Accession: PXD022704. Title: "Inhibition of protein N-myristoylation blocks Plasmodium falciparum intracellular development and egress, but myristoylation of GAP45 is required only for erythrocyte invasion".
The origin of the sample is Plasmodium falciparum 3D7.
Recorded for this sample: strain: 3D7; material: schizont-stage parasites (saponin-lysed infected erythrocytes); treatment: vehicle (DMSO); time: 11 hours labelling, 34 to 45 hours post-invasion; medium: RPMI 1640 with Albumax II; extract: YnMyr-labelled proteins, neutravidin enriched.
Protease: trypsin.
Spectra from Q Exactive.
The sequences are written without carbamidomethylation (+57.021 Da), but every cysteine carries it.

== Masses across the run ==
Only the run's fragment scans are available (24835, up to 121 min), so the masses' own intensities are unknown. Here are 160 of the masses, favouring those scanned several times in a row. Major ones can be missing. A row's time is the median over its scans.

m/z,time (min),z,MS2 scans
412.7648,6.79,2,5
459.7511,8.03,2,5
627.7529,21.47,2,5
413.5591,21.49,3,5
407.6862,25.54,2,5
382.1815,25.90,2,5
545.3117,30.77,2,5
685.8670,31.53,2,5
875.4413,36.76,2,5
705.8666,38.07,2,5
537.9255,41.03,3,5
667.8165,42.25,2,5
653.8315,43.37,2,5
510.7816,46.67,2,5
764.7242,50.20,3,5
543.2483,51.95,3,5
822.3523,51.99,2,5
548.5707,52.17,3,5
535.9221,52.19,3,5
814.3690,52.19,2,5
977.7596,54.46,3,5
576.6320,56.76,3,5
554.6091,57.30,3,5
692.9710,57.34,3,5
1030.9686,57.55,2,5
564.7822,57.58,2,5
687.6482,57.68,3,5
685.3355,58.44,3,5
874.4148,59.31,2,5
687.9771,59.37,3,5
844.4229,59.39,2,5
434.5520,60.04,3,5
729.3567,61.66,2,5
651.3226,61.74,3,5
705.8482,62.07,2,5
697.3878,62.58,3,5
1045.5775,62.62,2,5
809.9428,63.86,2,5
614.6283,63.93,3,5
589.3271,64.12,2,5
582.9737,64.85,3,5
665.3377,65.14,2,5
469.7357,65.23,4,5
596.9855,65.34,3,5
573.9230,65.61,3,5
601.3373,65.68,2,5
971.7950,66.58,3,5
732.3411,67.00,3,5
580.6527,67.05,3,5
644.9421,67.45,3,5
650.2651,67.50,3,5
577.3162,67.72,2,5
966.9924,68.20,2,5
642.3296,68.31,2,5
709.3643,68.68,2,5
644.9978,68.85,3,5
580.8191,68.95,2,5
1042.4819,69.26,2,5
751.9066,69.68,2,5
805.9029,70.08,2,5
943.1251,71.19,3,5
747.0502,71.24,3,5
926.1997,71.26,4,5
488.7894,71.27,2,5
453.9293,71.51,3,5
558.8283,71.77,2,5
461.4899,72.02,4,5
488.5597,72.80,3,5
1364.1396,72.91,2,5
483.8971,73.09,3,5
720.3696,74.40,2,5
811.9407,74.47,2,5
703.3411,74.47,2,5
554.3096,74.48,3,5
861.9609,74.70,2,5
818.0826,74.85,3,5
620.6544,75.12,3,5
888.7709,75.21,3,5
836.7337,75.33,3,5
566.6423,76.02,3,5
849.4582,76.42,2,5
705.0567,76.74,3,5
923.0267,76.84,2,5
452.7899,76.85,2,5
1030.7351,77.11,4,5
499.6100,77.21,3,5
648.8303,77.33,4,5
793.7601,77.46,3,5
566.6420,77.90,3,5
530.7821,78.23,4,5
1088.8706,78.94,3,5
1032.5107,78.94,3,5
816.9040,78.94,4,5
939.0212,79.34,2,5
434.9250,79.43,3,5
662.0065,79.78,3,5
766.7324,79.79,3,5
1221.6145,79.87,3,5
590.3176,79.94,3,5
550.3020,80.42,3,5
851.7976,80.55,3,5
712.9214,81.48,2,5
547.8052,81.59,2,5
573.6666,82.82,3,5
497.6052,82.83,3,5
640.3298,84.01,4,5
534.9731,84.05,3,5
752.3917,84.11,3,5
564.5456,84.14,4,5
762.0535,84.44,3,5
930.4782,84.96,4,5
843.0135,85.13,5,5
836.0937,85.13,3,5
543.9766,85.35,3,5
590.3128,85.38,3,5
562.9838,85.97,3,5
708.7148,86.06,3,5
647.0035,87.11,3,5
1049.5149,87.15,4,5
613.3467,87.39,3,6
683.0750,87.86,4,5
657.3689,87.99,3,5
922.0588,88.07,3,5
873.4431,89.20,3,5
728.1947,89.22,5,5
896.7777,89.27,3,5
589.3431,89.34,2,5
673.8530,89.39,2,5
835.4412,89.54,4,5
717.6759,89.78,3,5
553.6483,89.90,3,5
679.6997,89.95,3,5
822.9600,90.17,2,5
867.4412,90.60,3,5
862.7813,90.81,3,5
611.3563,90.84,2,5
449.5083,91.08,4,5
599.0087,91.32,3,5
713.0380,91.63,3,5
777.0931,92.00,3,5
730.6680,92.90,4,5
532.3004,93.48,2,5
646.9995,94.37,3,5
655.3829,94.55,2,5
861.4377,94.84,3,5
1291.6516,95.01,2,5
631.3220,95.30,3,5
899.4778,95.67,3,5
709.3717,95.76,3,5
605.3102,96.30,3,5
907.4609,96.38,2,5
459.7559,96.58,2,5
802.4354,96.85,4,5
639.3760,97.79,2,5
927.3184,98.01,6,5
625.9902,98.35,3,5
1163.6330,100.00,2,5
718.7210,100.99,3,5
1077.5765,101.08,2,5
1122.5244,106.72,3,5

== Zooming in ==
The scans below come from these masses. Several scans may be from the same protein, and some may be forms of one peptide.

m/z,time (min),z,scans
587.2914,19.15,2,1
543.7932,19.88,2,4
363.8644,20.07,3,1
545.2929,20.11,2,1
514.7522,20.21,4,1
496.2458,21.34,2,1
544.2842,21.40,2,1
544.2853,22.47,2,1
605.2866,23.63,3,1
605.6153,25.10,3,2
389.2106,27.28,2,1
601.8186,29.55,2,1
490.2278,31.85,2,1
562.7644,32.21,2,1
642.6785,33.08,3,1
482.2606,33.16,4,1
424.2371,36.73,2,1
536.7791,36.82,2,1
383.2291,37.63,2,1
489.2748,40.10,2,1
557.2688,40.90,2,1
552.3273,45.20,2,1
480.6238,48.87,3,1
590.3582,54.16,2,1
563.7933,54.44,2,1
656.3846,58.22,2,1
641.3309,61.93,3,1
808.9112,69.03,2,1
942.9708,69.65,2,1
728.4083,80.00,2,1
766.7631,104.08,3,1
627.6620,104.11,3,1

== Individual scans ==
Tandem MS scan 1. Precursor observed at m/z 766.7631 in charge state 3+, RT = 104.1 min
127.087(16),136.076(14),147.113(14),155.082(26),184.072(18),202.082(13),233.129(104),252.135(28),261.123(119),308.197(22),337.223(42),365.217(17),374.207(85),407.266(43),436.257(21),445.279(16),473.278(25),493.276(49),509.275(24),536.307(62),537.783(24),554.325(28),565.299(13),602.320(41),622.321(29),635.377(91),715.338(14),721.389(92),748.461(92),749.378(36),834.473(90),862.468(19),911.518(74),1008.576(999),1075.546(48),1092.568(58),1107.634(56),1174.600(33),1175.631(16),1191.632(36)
First choice: GPPIQEVINSGVVPYIVEFLK [confident]
Protein: Importin subunit alpha (PF3D7_0812400, Q8IAW0)
What each peak is: 127.087 [a2] | 136.076 [imm Y] | 147.113 [y1] | 155.082 [b2] | 184.072 [int(NS-H2O)] | 202.082 [int(NS)] | 233.129 [int(PY-CO)] | 252.135 [b3] | 261.123 [int(PY)] | 308.197 [int(PPI)] | 337.223 [a4] | 365.217 [b4] | 374.207 [int(PYI)] | 407.266 [y3] | 436.257 [int(PPIQ)] | 473.278 [int(VPYI)] | 493.276 [b5] | 536.307 [y4] | 554.325 [y9++] | 565.299 [int(PPIQE)] | 602.320 [int(PYIVE)] | 622.321 [b6] | 635.377 [y5] | 721.389 [b7] | 748.461 [y6] | 834.473 [b8] | 911.518 [y7] | 1008.576 [y8] | 1075.546 [b11-NH3] | 1092.568 [b11] | 1107.634 [y9] | 1174.600 [b12-NH3] | 1191.632 [b12]

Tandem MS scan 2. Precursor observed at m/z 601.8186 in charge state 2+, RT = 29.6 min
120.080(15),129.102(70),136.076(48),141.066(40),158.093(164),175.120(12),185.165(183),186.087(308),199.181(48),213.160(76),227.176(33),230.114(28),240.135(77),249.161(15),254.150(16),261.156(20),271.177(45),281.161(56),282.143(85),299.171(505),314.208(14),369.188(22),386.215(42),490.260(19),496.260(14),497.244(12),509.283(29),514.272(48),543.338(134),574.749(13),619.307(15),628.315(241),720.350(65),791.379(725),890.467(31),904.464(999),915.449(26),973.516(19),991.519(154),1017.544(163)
First choice: NAILYNQNPR [confident]
Protein: Palmitoyltransferase (PF3D7_0303400, O97224)
What each peak is: 136.076 [imm Y] | 158.093 [a2] | 175.120 [y1] | 186.087 [b2] | 199.181 [int(IL-CO)] | 227.176 [int(IL)] | 271.177 [a3] | 281.161 [b3-H2O] | 282.143 [b3-NH3] | 299.171 [b3] | 369.188 [y3-NH3] | 386.215 [y3] | 496.260 [y4-H2O] | 497.244 [y4-NH3] | 509.283 [y8++] | 514.272 [y4] | 628.315 [y5] | 791.379 [y6] | 904.464 [y7] | 1017.544 [y8]

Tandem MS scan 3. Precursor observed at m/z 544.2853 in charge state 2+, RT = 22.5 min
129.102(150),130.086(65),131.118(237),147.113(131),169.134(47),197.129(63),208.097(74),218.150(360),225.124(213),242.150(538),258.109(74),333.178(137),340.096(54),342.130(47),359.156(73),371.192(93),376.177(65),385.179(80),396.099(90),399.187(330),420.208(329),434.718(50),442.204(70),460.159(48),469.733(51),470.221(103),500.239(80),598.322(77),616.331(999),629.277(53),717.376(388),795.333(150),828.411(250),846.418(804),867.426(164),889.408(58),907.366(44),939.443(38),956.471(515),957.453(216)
First choice: IQETPVSN(+0.98)AK [confident]
Protein: Signal peptide peptidase (PF3D7_1457000, Q8IKQ9)
What each peak is: 129.102 [y1-H2O] | 130.086 [y1-NH3] | 147.113 [y1] | 169.134 [int(PV-CO)] | 197.129 [int(PV)] | 218.150 [y2] | 225.124 [b2-NH3] | 242.150 [b2] | 258.109 [int(QE)] | 333.178 [y3] | 359.156 [int(QET)] | 371.192 [b3] | 399.187 [int(PVSN(+0.98))] | 420.208 [y4] | 470.221 [int(PVSN(+0.98)A)] | 598.322 [y6-H2O] | 616.331 [y6] | 717.376 [y7] | 828.411 [y8-H2O] | 846.418 [y8] | 956.471 [y9-H2O] | 957.453 [y9-NH3]

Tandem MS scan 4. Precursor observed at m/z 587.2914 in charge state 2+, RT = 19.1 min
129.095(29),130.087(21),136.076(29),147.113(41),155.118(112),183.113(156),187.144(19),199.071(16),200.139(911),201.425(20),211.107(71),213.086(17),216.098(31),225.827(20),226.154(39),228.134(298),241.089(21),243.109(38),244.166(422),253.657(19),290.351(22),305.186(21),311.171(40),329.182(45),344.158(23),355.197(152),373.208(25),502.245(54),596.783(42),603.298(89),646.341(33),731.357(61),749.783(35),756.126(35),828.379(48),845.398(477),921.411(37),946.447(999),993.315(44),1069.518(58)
First choice: NLTNQTEEPK [confident]
Protein: Parasite-infected erythrocyte surface protein (PF3D7_0103900, Q8I2A1)
What each peak is: 130.087 [y1-NH3] | 147.113 [y1] | 200.139 [a2] | 211.107 [b2-NH3] | 216.098 [int(TN)] | 226.154 [y2-H2O] | 228.134 [b2] | 243.109 [int(NQ)] | 244.166 [y2] | 311.171 [b3-H2O] | 329.182 [b3] | 344.158 [int(TNQ)] | 355.197 [y3-H2O] | 373.208 [y3] | 502.245 [y4] | 603.298 [y5] | 731.357 [y6] | 828.379 [y7-NH3] | 845.398 [y7] | 946.447 [y8]

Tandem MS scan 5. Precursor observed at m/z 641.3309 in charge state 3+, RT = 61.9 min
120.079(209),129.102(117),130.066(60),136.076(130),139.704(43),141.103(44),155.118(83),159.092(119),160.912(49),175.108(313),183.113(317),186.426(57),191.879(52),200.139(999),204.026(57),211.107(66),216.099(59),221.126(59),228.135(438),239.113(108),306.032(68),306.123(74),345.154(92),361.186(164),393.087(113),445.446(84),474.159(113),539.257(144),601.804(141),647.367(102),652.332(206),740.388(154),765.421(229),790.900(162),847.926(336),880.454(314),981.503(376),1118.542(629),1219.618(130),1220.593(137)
First choice: NLNTFITHTDILYNSR [confident]
Protein: ER membrane protein complex subunit 1 (PF3D7_0811200, Q8IAU7)
What each peak is: 120.079 [imm F] | 136.076 [imm Y] | 200.139 [a2] | 211.107 [b2-NH3] | 216.099 [int(NT)] | 228.135 [b2] | 239.113 [int(TH)] | 539.257 [y4] | 601.804 [y10-NH3++] | 652.332 [y5] | 740.388 [y12++] | 765.421 [y6] | 790.900 [y13++] | 847.926 [y14++] | 880.454 [y7] | 981.503 [y8] | 1118.542 [y9] | 1219.618 [y10]

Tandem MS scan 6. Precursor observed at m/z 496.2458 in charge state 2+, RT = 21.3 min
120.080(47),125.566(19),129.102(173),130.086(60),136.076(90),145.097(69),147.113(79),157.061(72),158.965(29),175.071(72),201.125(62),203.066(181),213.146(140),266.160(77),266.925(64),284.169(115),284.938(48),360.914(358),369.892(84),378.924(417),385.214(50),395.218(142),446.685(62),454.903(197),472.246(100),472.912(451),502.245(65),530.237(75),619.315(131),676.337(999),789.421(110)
First choice: SDIGFSTHK [confident]
Protein: Serine/threonine protein phosphatase UIS2, putative (PF3D7_1464600, Q8IKJ1)
What each peak is: 120.080 [imm F] | 129.102 [y1-H2O] | 130.086 [y1-NH3] | 147.113 [y1] | 175.071 [a2] | 203.066 [b2] | 266.160 [y2-H2O] | 284.169 [y2] | 385.214 [y3] | 395.218 [y7++] | 472.246 [y4] | 619.315 [y5] | 676.337 [y6] | 789.421 [y7]

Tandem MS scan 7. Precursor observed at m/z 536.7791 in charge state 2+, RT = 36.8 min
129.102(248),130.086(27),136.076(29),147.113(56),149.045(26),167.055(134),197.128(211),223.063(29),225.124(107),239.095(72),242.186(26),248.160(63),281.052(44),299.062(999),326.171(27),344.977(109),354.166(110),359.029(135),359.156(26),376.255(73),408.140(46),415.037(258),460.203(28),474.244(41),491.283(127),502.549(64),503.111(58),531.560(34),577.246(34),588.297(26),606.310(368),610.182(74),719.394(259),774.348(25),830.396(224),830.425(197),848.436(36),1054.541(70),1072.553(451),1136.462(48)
First choice: (-17.03)-QLEIDDKTK [confident]
Protein: Signal peptide peptidase (PF3D7_1457000, Q8IKQ9)
What each peak is: 129.102 [y1-H2O] | 130.086 [y1-NH3] | 147.113 [y1] | 197.128 [a2] | 225.124 [b2] | 248.160 [y2] | 326.171 [a3] | 354.166 [b3] | 359.156 [int(DDK)] | 376.255 [y3] | 460.203 [int(DDKT)] | 491.283 [y4] | 588.297 [y5-H2O] | 606.310 [y5] | 719.394 [y6] | 830.425 [y7-H2O] | 848.436 [y7] | 1072.553 [parent]

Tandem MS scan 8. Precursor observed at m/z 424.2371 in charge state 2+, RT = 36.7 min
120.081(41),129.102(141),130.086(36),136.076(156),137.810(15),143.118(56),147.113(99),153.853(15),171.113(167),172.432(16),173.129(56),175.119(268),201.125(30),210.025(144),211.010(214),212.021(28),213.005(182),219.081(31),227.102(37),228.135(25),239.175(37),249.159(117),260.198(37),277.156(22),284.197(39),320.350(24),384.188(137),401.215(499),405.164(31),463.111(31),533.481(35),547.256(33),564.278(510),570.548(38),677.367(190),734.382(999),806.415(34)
First choice: IGLYPER [confident]
Protein: Endoplasmic reticulum oxidoreductin, putative (PF3D7_1124000, Q8IIC3)
What each peak is: 136.076 [imm Y] | 143.118 [a2] | 171.113 [b2] | 175.119 [y1] | 227.102 [int(PE)] | 249.159 [int(LY-CO)] | 277.156 [int(LY)] | 284.197 [b3] | 384.188 [y3-NH3] | 401.215 [y3] | 547.256 [y4-NH3] | 564.278 [y4] | 677.367 [y5] | 734.382 [y6]

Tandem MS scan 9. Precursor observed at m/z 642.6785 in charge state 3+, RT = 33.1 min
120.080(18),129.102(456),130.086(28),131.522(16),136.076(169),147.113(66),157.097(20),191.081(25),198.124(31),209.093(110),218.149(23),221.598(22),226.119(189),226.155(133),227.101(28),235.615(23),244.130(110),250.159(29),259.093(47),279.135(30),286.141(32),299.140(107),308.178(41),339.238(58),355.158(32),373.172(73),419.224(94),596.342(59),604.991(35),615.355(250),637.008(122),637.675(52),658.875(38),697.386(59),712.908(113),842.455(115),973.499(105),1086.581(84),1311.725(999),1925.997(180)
First choice: DKEEIPKIQETPVSNAK [confident]
Protein: Signal peptide peptidase (PF3D7_1457000, Q8IKQ9)
What each peak is: 129.102 [y1-H2O] | 130.086 [y1-NH3] | 147.113 [y1] | 218.149 [y2] | 226.119 [b2-H2O] | 226.155 [int(PK)] | 227.101 [b2-NH3] | 244.130 [b2] | 259.093 [int(EE)] | 308.178 [y6++] | 339.238 [int(IPK)] | 355.158 [b3-H2O] | 373.172 [b3] | 419.224 [y4] | 596.342 [int(PKIQE)] | 615.355 [y6] | 637.008 [parent-NH3+++] | 697.386 [int(PKIQET)] | 712.908 [y13++] | 973.499 [y9] | 1086.581 [y10] | 1311.725 [y12]

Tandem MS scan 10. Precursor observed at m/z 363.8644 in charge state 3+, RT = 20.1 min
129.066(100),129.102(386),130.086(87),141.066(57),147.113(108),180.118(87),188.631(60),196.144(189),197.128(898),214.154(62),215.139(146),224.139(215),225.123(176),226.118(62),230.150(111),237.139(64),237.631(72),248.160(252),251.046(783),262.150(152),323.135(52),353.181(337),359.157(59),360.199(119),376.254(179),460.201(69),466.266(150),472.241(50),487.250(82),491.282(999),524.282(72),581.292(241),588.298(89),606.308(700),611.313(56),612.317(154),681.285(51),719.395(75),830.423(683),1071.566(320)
Compared with scan 7, the neutral mass is about 17.03 Da heavier. Recurring here: that scan's y1, y2, y3, y4, y5 and y6.
First choice: QLEIDDKTK [confident]
Protein: Signal peptide peptidase (PF3D7_1457000, Q8IKQ9)
What each peak is: 129.102 [y1-H2O] | 130.086 [y1-NH3] | 147.113 [y1] | 180.118 [y3-NH3++] | 188.631 [y3++] | 214.154 [a2] | 224.139 [b2-H2O] | 225.123 [b2-NH3] | 230.150 [y2-H2O] | 237.139 [y4-H2O++] | 237.631 [y4-NH3++] | 248.160 [y2] | 353.181 [b3-H2O] | 359.157 [int(DDK)] | 360.199 [y6++] | 376.254 [y3] | 460.201 [int(DDKT)] | 466.266 [b4-H2O] | 472.241 [b8++] | 491.282 [y4] | 581.292 [b5-H2O] | 588.298 [y5-H2O] | 606.308 [y5] | 719.395 [y6] | 830.423 [y7-H2O]

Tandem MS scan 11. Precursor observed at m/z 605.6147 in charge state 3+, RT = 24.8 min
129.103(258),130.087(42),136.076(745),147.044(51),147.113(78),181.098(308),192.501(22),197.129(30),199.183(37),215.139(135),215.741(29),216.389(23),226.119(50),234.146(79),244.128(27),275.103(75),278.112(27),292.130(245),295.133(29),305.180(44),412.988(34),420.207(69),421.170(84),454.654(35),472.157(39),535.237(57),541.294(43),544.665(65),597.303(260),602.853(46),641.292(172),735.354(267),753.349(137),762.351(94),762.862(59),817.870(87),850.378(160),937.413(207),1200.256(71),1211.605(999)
First choice: YQEITDKSN(+0.98)TVDDASK [confident]
Protein: Signal peptide peptidase (PF3D7_1457000, Q8IKQ9)
What each peak is: 129.103 [y1-H2O] | 130.087 [y1-NH3] | 136.076 [imm Y] | 147.113 [y1] | 197.129 [int(IT-H2O)] | 215.139 [int(IT)] | 234.146 [y2] | 244.128 [int(DK)] | 275.103 [b2-NH3] | 292.130 [b2] | 305.180 [y3] | 420.207 [y4] | 421.170 [b3] | 535.237 [y5] | 641.292 [y12++] | 735.354 [y7] | 753.349 [y14-H2O++] | 762.351 [y14++] | 817.870 [y15-NH3++] | 850.378 [y8] | 937.413 [y9]

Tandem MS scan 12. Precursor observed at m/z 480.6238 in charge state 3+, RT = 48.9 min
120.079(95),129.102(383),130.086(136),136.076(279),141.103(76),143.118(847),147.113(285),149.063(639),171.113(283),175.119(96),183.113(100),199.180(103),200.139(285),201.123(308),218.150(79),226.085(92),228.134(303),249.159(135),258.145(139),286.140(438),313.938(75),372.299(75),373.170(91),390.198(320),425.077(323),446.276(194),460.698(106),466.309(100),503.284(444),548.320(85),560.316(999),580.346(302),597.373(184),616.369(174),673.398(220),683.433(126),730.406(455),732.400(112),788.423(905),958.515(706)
First choice: KLLQNINILNEK [confident]
Protein: Parasite-infected erythrocyte surface protein (PF3D7_0103900, Q8I2A1)
What each peak is: 129.102 [y1-H2O] | 130.086 [y1-NH3] | 147.113 [y1] | 258.145 [y2-H2O] | 373.170 [y3-NH3] | 390.198 [y3] | 466.309 [b4-NH3] | 503.284 [y4] | 580.346 [b5-NH3] | 597.373 [b5] | 616.369 [y5] | 730.406 [y6]

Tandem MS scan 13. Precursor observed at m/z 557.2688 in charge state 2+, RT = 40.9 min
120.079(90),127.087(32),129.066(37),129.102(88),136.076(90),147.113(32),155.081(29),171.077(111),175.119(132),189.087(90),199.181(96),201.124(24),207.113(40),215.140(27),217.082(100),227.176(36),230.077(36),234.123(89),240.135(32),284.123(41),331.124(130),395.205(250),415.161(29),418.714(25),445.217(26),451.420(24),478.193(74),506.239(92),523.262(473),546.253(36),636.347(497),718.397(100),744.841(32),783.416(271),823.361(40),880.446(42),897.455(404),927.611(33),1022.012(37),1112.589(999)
First choice: TDNFIQGYR [confident]
Protein: ER membrane protein complex subunit 1 (PF3D7_0811200, Q8IAU7)
What each peak is: 120.079 [imm F] | 136.076 [imm Y] | 175.119 [y1] | 189.087 [a2] | 217.082 [b2] | 230.077 [int(DN)] | 331.124 [b3] | 395.205 [y3] | 478.193 [b4] | 506.239 [y4-NH3] | 523.262 [y4] | 636.347 [y5] | 783.416 [y6] | 897.455 [y7]

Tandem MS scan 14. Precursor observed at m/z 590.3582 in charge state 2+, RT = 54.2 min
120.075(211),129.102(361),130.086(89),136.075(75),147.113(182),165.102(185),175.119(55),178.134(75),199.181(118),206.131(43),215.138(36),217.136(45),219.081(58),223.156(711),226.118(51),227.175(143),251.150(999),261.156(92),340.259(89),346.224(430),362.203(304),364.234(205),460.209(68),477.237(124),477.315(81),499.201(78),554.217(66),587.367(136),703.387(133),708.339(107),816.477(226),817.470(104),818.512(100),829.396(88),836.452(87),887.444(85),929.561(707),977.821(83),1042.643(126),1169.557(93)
First choice: HLLLLLDTNK [confident]
Protein: ER membrane protein complex subunit 1 (PF3D7_0811200, Q8IAU7)
What each peak is: 129.102 [y1-H2O] | 130.086 [y1-NH3] | 147.113 [y1] | 199.181 [int(LL-CO)] | 223.156 [a2] | 227.175 [int(LL)] | 251.150 [b2] | 261.156 [y2] | 340.259 [int(LLL)] | 346.224 [b3-H2O] | 362.203 [y3] | 364.234 [b3] | 460.209 [y4-NH3] | 477.237 [y4] | 477.315 [b4] | 703.387 [y6] | 816.477 [y7] | 818.512 [b7] | 929.561 [y8] | 1042.643 [y9]

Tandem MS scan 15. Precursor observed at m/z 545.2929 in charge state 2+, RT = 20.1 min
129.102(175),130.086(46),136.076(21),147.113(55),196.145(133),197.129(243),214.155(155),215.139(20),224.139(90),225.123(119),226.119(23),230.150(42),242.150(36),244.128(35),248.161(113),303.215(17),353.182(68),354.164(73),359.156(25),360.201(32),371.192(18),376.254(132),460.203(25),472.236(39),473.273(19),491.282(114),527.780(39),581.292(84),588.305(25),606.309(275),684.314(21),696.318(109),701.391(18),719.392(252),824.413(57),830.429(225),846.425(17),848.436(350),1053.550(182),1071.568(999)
Same neutral mass as scan 10, at another charge and at about the same time. The peaks in common include that scan's b8++, y1, y2, y3, y4, y5, y6 and y6++.
First choice: QLEIDDKTK [confident]
Protein: Signal peptide peptidase (PF3D7_1457000, Q8IKQ9)
What each peak is: 129.102 [y1-H2O] | 130.086 [y1-NH3] | 147.113 [y1] | 214.155 [a2] | 224.139 [b2-H2O] | 225.123 [b2-NH3] | 230.150 [y2-H2O] | 242.150 [b2] | 244.128 [int(DK)] | 248.161 [y2] | 353.182 [b3-H2O] | 354.164 [b3-NH3] | 359.156 [int(DDK)] | 360.201 [y6++] | 371.192 [b3] | 376.254 [y3] | 460.203 [int(DDKT)] | 472.236 [b8++] | 473.273 [y4-H2O] | 491.282 [y4] | 581.292 [b5-H2O] | 606.309 [y5] | 696.318 [b6-H2O] | 719.392 [y6] | 824.413 [b7-H2O] | 830.429 [y7-H2O] | 848.436 [y7]

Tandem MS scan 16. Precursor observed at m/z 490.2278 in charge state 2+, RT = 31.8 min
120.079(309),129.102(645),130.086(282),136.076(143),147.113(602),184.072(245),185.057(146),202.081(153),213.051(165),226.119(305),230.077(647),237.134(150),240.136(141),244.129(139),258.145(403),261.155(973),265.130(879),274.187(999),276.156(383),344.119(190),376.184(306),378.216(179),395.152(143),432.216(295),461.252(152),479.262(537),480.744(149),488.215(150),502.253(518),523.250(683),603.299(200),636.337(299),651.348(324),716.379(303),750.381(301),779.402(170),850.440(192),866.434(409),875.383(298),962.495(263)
First choice: NDNLFDNK [confident]
Protein: ER membrane protein complex subunit 1 (PF3D7_0811200, Q8IAU7)
What each peak is: 120.079 [imm F] | 129.102 [y1-H2O] | 130.086 [y1-NH3] | 147.113 [y1] | 202.081 [a2] | 213.051 [b2-NH3] | 230.077 [b2] | 244.129 [y2-NH3] | 261.155 [y2] | 344.119 [b3] | 376.184 [y3] | 523.250 [y4] | 636.337 [y5] | 750.381 [y6]

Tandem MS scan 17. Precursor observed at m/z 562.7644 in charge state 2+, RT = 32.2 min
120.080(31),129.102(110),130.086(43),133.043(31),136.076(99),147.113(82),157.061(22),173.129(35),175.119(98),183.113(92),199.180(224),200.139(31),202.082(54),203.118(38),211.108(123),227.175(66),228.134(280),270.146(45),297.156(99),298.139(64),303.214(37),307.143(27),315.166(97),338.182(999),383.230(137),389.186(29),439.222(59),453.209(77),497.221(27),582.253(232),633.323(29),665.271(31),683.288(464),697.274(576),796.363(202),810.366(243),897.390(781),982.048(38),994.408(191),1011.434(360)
First choice: INSLDEDYR [confident]
Protein: Palmitoyltransferase (PF3D7_0303400, O97224)
What each peak is: 136.076 [imm Y] | 175.119 [y1] | 200.139 [a2] | 202.082 [int(NS)] | 211.108 [b2-NH3] | 228.134 [b2] | 297.156 [b3-H2O] | 298.139 [b3-NH3] | 315.166 [b3] | 338.182 [y2] | 453.209 [y3] | 497.221 [y8-H2O++] | 582.253 [y4] | 697.274 [y5] | 810.366 [y6] | 897.390 [y7] | 994.408 [y8-NH3] | 1011.434 [y8]

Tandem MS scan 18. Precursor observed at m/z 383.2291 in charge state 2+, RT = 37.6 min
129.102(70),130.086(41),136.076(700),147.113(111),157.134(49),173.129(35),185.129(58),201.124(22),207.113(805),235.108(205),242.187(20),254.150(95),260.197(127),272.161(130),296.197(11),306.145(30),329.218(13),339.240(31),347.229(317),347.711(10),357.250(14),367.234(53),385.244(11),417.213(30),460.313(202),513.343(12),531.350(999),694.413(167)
First choice: AYAISLK [confident]
Protein: Mitochondrial import receptor subunit TOM7, putative (PF3D7_0823700, Q8IB71)
What each peak is: 129.102 [y1-H2O] | 130.086 [y1-NH3] | 136.076 [imm Y] | 147.113 [y1] | 157.134 [int(AI-CO)] | 173.129 [int(IS-CO)] | 185.129 [int(AI)] | 201.124 [int(IS)] | 207.113 [a2] | 235.108 [b2] | 242.187 [y2-H2O] | 254.150 [int(AIS-H2O)] | 260.197 [y2] | 272.161 [int(AIS)] | 306.145 [b3] | 329.218 [y3-H2O] | 347.229 [y3] | 347.711 [y6++] | 385.244 [int(AISL)] | 460.313 [y4] | 513.343 [y5-H2O] | 531.350 [y5] | 694.413 [y6]

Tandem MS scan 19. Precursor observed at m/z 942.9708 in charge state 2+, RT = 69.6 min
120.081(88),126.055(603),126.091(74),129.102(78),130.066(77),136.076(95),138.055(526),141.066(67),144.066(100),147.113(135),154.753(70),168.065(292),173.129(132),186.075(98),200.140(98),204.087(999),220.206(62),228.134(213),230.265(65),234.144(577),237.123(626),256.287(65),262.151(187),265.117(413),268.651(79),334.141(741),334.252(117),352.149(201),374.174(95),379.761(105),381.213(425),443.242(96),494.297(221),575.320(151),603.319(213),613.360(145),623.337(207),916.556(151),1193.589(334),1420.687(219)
First choice: TYSINLNNENVELFSK [confident]
Protein: ER membrane protein complex subunit 1 (PF3D7_0811200, Q8IAU7)
What each peak is: 120.081 [imm F] | 129.102 [y1-H2O] | 136.076 [imm Y] | 147.113 [y1] | 200.140 [int(IN-CO)] | 228.134 [int(IN)] | 234.144 [y2] | 237.123 [a2] | 265.117 [b2] | 334.141 [b3-H2O] | 352.149 [b3] | 381.213 [y3] | 494.297 [y4] | 623.337 [y5] | 1193.589 [y10] | 1420.687 [y12]

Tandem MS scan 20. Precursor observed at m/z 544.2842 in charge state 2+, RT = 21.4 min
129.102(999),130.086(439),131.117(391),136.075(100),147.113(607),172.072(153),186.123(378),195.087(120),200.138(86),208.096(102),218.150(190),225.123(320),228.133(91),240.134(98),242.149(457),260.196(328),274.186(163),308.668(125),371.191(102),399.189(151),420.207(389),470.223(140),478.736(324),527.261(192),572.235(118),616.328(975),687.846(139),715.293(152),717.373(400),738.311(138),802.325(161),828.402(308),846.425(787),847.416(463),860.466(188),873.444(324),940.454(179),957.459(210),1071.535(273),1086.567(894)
The same precursor as scan 3. The peaks in common include scan 3's b2, b3, y1, y2, y4, y6, y7 and y8.
First choice: IQETPVSN(+0.98)AK [confident]
Protein: Signal peptide peptidase (PF3D7_1457000, Q8IKQ9)
What each peak is: 129.102 [y1-H2O] | 130.086 [y1-NH3] | 147.113 [y1] | 200.138 [y2-H2O] | 218.150 [y2] | 225.123 [b2-NH3] | 242.149 [b2] | 308.668 [y6++] | 371.191 [b3] | 399.189 [int(PVSN(+0.98))] | 420.207 [y4] | 470.223 [int(PVSN(+0.98)A)] | 478.736 [y9-H2O++] | 616.328 [y6] | 717.373 [y7] | 828.402 [y8-H2O] | 846.425 [y8] | 957.459 [y9-NH3]

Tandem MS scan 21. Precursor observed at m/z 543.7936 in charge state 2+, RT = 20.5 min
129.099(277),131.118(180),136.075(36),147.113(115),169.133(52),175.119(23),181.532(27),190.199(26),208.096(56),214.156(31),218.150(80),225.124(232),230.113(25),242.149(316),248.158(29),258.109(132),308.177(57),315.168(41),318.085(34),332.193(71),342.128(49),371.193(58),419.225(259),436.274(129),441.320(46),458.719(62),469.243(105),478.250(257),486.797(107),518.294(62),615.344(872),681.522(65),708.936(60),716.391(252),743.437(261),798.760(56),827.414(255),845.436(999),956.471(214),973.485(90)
Against scan 20, this peptide measures about 0.98 Da lighter. Recurring here: scan 20's b2, b3, y1 and y2. Shifted by that mass, divided by the ion's charge: scan 20's y4 to 419.225, y6 to 615.344, y6++ to 308.177, y7 to 716.391, y8 to 845.436.
First choice: IQETPVSNAK [confident]
Protein: Signal peptide peptidase (PF3D7_1457000, Q8IKQ9)
What each peak is: 147.113 [y1] | 214.156 [a2] | 218.150 [y2] | 225.124 [b2-NH3] | 230.113 [int(QE-CO)] | 242.149 [b2] | 258.109 [int(QE)] | 308.177 [y6++] | 315.168 [y3-NH3] | 332.193 [y3] | 371.193 [b3] | 419.225 [y4] | 469.243 [int(PVSNA)] | 478.250 [y9-H2O++] | 518.294 [y5] | 615.344 [y6] | 716.391 [y7] | 845.436 [y8] | 956.471 [y9-NH3] | 973.485 [y9]

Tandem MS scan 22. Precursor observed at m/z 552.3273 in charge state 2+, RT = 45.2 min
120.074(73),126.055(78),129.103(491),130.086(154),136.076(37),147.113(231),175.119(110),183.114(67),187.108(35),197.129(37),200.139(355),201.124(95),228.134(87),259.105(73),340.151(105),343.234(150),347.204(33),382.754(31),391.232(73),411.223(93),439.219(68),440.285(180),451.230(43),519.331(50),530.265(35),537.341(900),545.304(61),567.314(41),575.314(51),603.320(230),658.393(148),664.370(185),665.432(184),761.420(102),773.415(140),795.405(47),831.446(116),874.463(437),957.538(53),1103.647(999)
First choice: (-17.03)-QLDVKPPPVK [confident]
Protein: Uncharacterized protein (PF3D7_0913800, Q8I314)
What each peak is: 129.103 [y1-H2O] | 130.086 [y1-NH3] | 147.113 [y1] | 197.129 [a2] | 340.151 [b3] | 343.234 [y3] | 382.754 [y7++] | 391.232 [int(PPPV)] | 411.223 [a4] | 439.219 [b4] | 440.285 [y4] | 537.341 [y5] | 567.314 [b5] | 664.370 [b6] | 665.432 [y6] | 761.420 [b7] | 957.538 [b9] | 1103.647 [parent]

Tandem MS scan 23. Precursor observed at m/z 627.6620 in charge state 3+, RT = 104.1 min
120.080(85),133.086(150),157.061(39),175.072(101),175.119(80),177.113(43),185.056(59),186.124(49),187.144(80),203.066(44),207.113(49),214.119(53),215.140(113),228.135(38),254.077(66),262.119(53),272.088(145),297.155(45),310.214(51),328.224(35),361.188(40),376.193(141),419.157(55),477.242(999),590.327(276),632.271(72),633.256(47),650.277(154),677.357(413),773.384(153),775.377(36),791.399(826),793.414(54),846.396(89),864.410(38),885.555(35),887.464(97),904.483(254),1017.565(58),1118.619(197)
First choice: DSSFNVITLINSITSNR [confident]
Protein: Serine/threonine protein phosphatase UIS2, putative (PF3D7_1464600, Q8IKJ1)
What each peak is: 120.080 [imm F] | 175.072 [a2] | 175.119 [y1] | 185.056 [b2-H2O] | 186.124 [int(NV-CO)] | 187.144 [int(IT-CO)] | 203.066 [b2] | 214.119 [int(NV)] | 215.140 [int(IT)] | 228.135 [int(IN)] | 262.119 [int(FN)] | 272.088 [b3-H2O] | 310.214 [int(ITL-H2O)] | 328.224 [int(ITL)] | 361.188 [int(FNV)] | 376.193 [y3] | 419.157 [b4-H2O] | 477.242 [y4] | 590.327 [y5] | 632.271 [b6-H2O] | 633.256 [b6-NH3] | 650.277 [b6] | 677.357 [y6] | 773.384 [y7-H2O] | 791.399 [y7] | 846.396 [b8-H2O] | 864.410 [b8] | 887.464 [y8-NH3] | 904.483 [y8] | 1017.565 [y9] | 1118.619 [y10]

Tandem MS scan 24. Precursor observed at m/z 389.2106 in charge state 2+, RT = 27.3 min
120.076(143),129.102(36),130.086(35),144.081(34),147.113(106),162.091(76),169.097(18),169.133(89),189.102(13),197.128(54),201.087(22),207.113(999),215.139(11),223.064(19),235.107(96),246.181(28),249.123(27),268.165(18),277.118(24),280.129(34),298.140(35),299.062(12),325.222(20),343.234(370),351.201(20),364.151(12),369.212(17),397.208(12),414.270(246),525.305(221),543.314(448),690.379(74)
First choice: SFEAPVK [confident]
Protein: Signal peptide peptidase (PF3D7_1457000, Q8IKQ9)
What each peak is: 129.102 [y1-H2O] | 130.086 [y1-NH3] | 147.113 [y1] | 169.097 [int(AP)] | 169.133 [int(PV-CO)] | 197.128 [int(PV)] | 201.087 [int(EA)] | 207.113 [a2] | 235.107 [b2] | 246.181 [y2] | 249.123 [int(FE-CO)] | 268.165 [int(APV)] | 277.118 [int(FE)] | 280.129 [int(EAP-H2O)] | 298.140 [int(EAP)] | 325.222 [y3-H2O] | 343.234 [y3] | 364.151 [b3] | 397.208 [int(EAPV)] | 414.270 [y4] | 525.305 [y5-H2O] | 543.314 [y5] | 690.379 [y6]

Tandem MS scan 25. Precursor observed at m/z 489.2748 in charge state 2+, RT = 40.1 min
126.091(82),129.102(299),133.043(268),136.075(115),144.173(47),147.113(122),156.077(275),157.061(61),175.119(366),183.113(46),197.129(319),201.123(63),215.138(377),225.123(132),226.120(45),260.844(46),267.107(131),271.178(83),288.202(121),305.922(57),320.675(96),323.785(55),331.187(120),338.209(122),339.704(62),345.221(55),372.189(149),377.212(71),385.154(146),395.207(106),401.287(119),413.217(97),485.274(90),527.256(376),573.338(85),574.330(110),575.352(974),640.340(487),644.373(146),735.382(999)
First choice: (-17.03)-QLIINKEH [confident]
Protein: Transmembrane protein (PF3D7_0713700, C0H4M7)
What each peak is: 156.077 [y1] | 197.129 [a2] | 225.123 [b2] | 267.107 [y2-H2O] | 320.675 [y5++] | 338.209 [b3] | 372.189 [int(NKE)] | 377.212 [y6++] | 395.207 [y3-H2O] | 413.217 [y3] | 485.274 [int(INKE)] | 527.256 [y4] | 640.340 [y5]

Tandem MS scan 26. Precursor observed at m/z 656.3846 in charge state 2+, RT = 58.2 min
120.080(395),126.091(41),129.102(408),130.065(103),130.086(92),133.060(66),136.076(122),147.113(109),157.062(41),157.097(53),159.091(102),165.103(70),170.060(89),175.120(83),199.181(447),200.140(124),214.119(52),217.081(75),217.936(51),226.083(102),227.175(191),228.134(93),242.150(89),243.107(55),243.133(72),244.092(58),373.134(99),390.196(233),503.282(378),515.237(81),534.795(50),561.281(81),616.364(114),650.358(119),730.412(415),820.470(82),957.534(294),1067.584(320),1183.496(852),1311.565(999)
Compared with scan 12, the neutral mass is about 128.09 Da lighter. Recurring here: scan 12's y1, y3, y4, y5 and y6.
First choice: LLQNINILNEK [confident]
Protein: Parasite-infected erythrocyte surface protein (PF3D7_0103900, Q8I2A1)
What each peak is: 129.102 [y1-H2O] | 130.086 [y1-NH3] | 147.113 [y1] | 199.181 [a2] | 227.175 [b2] | 390.196 [y3] | 503.282 [y4] | 534.795 [y9-NH3++] | 616.364 [y5] | 730.412 [y6] | 957.534 [y8] | 1067.584 [y9-H2O]

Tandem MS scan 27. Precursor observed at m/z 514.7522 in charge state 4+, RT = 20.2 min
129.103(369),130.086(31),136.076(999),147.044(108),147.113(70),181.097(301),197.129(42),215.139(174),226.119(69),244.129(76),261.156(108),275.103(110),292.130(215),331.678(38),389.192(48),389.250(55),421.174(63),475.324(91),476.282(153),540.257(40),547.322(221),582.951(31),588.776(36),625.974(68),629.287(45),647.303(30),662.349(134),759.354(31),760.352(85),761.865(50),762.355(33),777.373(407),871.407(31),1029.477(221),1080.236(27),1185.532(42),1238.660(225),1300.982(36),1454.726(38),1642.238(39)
Relative to scan 11, this peptide measures about 241.16 Da heavier. Shared peaks include scan 11's b2, b3 and y1. Moved by the same mass, divided by the ion's charge: that scan's y12++ to 761.865 (y14++ here).
First choice: YQEITDKSNTVDDASKNK [confident]
Protein: Signal peptide peptidase (PF3D7_1457000, Q8IKQ9)
What each peak is: 129.103 [y1-H2O] | 130.086 [y1-NH3] | 136.076 [imm Y] | 147.113 [y1] | 197.129 [int(IT-H2O)] | 215.139 [int(IT)] | 244.129 [y2-NH3] | 261.156 [y2] | 275.103 [b2-NH3] | 292.130 [b2] | 331.678 [y6++] | 389.192 [y7++] | 389.250 [y3] | 421.174 [b3] | 476.282 [y4] | 540.257 [b9++] | 547.322 [y5] | 662.349 [y6] | 759.354 [y7-H2O] | 760.352 [y7-NH3] | 761.865 [y14++] | 777.373 [y7]

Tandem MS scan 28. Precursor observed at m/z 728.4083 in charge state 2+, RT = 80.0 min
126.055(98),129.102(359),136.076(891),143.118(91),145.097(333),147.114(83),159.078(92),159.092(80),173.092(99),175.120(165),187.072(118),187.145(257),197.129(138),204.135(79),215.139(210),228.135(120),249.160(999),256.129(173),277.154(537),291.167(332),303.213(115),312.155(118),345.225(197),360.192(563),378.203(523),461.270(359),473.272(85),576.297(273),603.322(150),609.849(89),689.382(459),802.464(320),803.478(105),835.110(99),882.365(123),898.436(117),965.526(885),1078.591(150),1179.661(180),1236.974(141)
First choice: IYTLYIIDGISGK [confident]
Protein: ER membrane protein complex subunit 1 (PF3D7_0811200, Q8IAU7)
What each peak is: 129.102 [y1-H2O] | 136.076 [imm Y] | 147.114 [y1] | 187.145 [int(TL-CO)] | 197.129 [int(TL-H2O)] | 204.135 [y2] | 215.139 [int(TL)] | 249.160 [a2] | 277.154 [b2] | 291.167 [y3] | 360.192 [b3-H2O] | 378.203 [b3] | 461.270 [y5] | 473.272 [b4-H2O] | 576.297 [y6] | 689.382 [y7] | 802.464 [y8] | 965.526 [y9] | 1179.661 [y11]

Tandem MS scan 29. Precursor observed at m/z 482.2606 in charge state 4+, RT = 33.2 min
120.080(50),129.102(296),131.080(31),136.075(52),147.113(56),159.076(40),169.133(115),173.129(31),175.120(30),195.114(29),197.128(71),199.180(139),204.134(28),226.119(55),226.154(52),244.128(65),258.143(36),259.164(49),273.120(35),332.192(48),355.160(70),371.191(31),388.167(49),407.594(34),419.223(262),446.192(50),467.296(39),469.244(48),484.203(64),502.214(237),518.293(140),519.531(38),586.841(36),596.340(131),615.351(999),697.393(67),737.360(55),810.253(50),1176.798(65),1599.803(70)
The same neutral mass as scan 9, at another charge and at about the same time. Recurring here: that scan's b2, y1, y4 and y6.
First choice: DKEEIPKIQETPVSNAK [probable]
Protein: Signal peptide peptidase (PF3D7_1457000, Q8IKQ9)
What each peak is: 129.102 [y1-H2O] | 147.113 [y1] | 169.133 [int(PV-CO)] | 197.128 [int(PV)] | 226.119 [b2-H2O] | 226.154 [int(PK)] | 244.128 [b2] | 258.143 [int(KE)] | 273.120 [int(SNA)] | 332.192 [y3] | 355.160 [b3-H2O] | 371.191 [int(IQE)] | 419.223 [y4] | 467.296 [int(PKIQ)] | 469.244 [int(PVSNA)] | 484.203 [b4-H2O] | 502.214 [b4] | 518.293 [y5] | 596.340 [int(PKIQE)] | 615.351 [y6]

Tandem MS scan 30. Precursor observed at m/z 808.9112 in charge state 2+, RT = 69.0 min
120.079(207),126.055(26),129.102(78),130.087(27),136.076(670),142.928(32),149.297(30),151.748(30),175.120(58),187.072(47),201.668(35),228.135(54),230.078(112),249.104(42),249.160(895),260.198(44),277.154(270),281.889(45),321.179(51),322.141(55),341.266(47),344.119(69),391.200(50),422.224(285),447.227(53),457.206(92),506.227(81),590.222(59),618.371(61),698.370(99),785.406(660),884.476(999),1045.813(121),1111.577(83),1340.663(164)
First choice: YINDNIVSYITSSK [confident]
Protein: ER membrane protein complex subunit 1 (PF3D7_0811200, Q8IAU7)
What each peak is: 129.102 [y1-H2O] | 130.087 [y1-NH3] | 136.076 [imm Y] | 228.135 [int(IN)] | 230.078 [int(ND)] | 249.160 [a2] | 277.154 [b2] | 321.179 [y3] | 344.119 [int(NDN)] | 391.200 [b3] | 422.224 [y4] | 457.206 [int(INDN)] | 506.227 [b4] | 698.370 [y6] | 785.406 [y7] | 884.476 [y8] | 1340.663 [y12]

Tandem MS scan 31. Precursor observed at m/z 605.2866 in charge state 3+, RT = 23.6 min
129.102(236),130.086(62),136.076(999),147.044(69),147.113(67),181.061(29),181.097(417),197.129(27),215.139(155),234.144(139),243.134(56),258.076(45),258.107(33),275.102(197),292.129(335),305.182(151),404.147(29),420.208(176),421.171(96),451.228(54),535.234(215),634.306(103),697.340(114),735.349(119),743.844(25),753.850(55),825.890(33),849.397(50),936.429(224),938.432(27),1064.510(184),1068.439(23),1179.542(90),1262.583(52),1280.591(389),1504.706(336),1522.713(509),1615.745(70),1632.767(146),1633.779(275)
Compared with scan 11, the neutral mass is about 0.98 Da lighter. The peaks in common include scan 11's b2, b3, y1, y2, y3, y4, y5 and y7. Moved by the same mass: scan 11's y8 to 849.397, y9 to 936.429.
First choice: YQEITDKSNTVDDASK [confident]
Protein: Signal peptide peptidase (PF3D7_1457000, Q8IKQ9)
What each peak is: 129.102 [y1-H2O] | 130.086 [y1-NH3] | 136.076 [imm Y] | 147.113 [y1] | 197.129 [int(IT-H2O)] | 215.139 [int(IT)] | 234.144 [y2] | 243.134 [int(EI)] | 258.107 [int(QE)] | 275.102 [b2-NH3] | 292.129 [b2] | 305.182 [y3] | 404.147 [b3-NH3] | 420.208 [y4] | 421.171 [b3] | 535.234 [y5] | 634.306 [y6] | 697.340 [y13++] | 735.349 [y7] | 825.890 [y15++] | 849.397 [y8] | 936.429 [y9] | 1064.510 [y10] | 1179.542 [y11] | 1262.583 [b11-NH3] | 1280.591 [y12] | 1504.706 [y14-H2O] | 1522.713 [y14] | 1632.767 [y15-H2O] | 1633.779 [y15-H2O isotope]

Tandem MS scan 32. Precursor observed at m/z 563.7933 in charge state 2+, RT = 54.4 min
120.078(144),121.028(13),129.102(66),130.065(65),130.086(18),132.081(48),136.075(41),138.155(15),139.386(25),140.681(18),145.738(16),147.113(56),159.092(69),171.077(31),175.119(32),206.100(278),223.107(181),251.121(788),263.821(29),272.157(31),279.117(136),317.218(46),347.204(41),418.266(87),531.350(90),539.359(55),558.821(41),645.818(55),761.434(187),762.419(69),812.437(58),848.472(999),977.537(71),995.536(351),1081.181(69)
First choice: MFSTELTGLK [confident]
Protein: Parasite-infected erythrocyte surface protein (PF3D7_0103900, Q8I2A1)
What each peak is: 129.102 [y1-H2O] | 130.086 [y1-NH3] | 147.113 [y1] | 251.121 [a2] | 279.117 [b2] | 317.218 [y3] | 418.266 [y4] | 531.350 [y5] | 761.434 [y7] | 848.472 [y8] | 977.537 [y9-H2O] | 995.536 [y9]

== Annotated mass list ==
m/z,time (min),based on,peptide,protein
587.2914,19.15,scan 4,NLTNQTEEPK,Parasite-infected erythrocyte surface protein (Q8I2A1)
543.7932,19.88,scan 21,IQETPVSNAK,Signal peptide peptidase (Q8IKQ9)
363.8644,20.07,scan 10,QLEIDDKTK,Signal peptide peptidase (Q8IKQ9)
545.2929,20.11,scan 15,QLEIDDKTK,Signal peptide peptidase (Q8IKQ9)
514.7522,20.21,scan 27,YQEITDKSNTVDDASKNK,Signal peptide peptidase (Q8IKQ9)
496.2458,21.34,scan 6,SDIGFSTHK,"Serine/threonine protein phosphatase UIS2, putative (Q8IKJ1)"
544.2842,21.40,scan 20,IQETPVSN(+0.98)AK,Signal peptide peptidase (Q8IKQ9)
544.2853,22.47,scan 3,IQETPVSN(+0.98)AK,Signal peptide peptidase (Q8IKQ9)
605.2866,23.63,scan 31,YQEITDKSNTVDDASK,Signal peptide peptidase (Q8IKQ9)
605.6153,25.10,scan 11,YQEITDKSN(+0.98)TVDDASK,Signal peptide peptidase (Q8IKQ9)
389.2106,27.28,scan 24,SFEAPVK,Signal peptide peptidase (Q8IKQ9)
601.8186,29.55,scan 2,NAILYNQNPR,Palmitoyltransferase (O97224)
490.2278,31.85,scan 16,NDNLFDNK,ER membrane protein complex subunit 1 (Q8IAU7)
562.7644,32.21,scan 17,INSLDEDYR,Palmitoyltransferase (O97224)
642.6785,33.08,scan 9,DKEEIPKIQETPVSNAK,Signal peptide peptidase (Q8IKQ9)
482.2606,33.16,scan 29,DKEEIPKIQETPVSNAK,Signal peptide peptidase (Q8IKQ9)
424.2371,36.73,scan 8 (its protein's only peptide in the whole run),IGLYPER,"Endoplasmic reticulum oxidoreductin, putative (Q8IIC3) (rests on one peptide)"
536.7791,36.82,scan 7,(-17.03)-QLEIDDKTK,Signal peptide peptidase (Q8IKQ9)
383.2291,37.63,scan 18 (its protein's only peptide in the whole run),AYAISLK,"Mitochondrial import receptor subunit TOM7, putative (Q8IB71) (rests on one peptide)"
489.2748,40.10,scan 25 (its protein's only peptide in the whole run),(-17.03)-QLIINKEH,Transmembrane protein (C0H4M7) (rests on one peptide)
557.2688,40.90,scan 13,TDNFIQGYR,ER membrane protein complex subunit 1 (Q8IAU7)
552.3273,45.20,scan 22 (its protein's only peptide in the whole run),(-17.03)-QLDVKPPPVK,Uncharacterized protein (Q8I314) (rests on one peptide)
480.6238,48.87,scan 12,KLLQNINILNEK,Parasite-infected erythrocyte surface protein (Q8I2A1)
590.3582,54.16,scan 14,HLLLLLDTNK,ER membrane protein complex subunit 1 (Q8IAU7)
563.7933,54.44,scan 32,MFSTELTGLK,Parasite-infected erythrocyte surface protein (Q8I2A1)
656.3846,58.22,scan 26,LLQNINILNEK,Parasite-infected erythrocyte surface protein (Q8I2A1)
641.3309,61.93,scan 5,NLNTFITHTDILYNSR,ER membrane protein complex subunit 1 (Q8IAU7)
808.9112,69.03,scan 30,YINDNIVSYITSSK,ER membrane protein complex subunit 1 (Q8IAU7)
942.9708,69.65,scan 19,TYSINLNNENVELFSK,ER membrane protein complex subunit 1 (Q8IAU7)
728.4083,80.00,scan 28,IYTLYIIDGISGK,ER membrane protein complex subunit 1 (Q8IAU7)
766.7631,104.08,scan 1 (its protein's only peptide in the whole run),GPPIQEVINSGVVPYIVEFLK,Importin subunit alpha (Q8IAW0) (rests on one peptide)
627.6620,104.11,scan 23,DSSFNVITLINSITSNR,"Serine/threonine protein phosphatase UIS2, putative (Q8IKJ1)"

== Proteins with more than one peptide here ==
- Scans 2 and 17: 2 peptides of Palmitoyltransferase (PF3D7_0303400, O97224). These scans cover residues 418-436 of its 616 residues.
- Scans 3, 7, 9, 10, 11, 15, 20, 21, 24, 27, 29 and 31: 6 peptides of Signal peptide peptidase (PF3D7_1457000, Q8IKQ9). These scans cover residues 67-75, 244-250, 370-387 and 390-406 of its 412 residues.
- Scans 4, 12, 26 and 32: 4 peptides of Parasite-infected erythrocyte surface protein (PF3D7_0103900, Q8I2A1). These scans cover residues 444-455, 469-478 and 483-492 of its 575 residues.
- Scans 5, 13, 14, 16, 19, 28 and 30: 7 peptides of ER membrane protein complex subunit 1 (PF3D7_0811200, Q8IAU7). These scans cover residues 650-657, 825-833, 850-865, 888-901, 907-919, 1020-1029 and 1046-1061 of its 1133 residues.
- Scans 6 and 23: 2 peptides of Serine/threonine protein phosphatase UIS2, putative (PF3D7_1464600, Q8IKJ1). These scans cover residues 396-412 and 1012-1020 of its 1442 residues.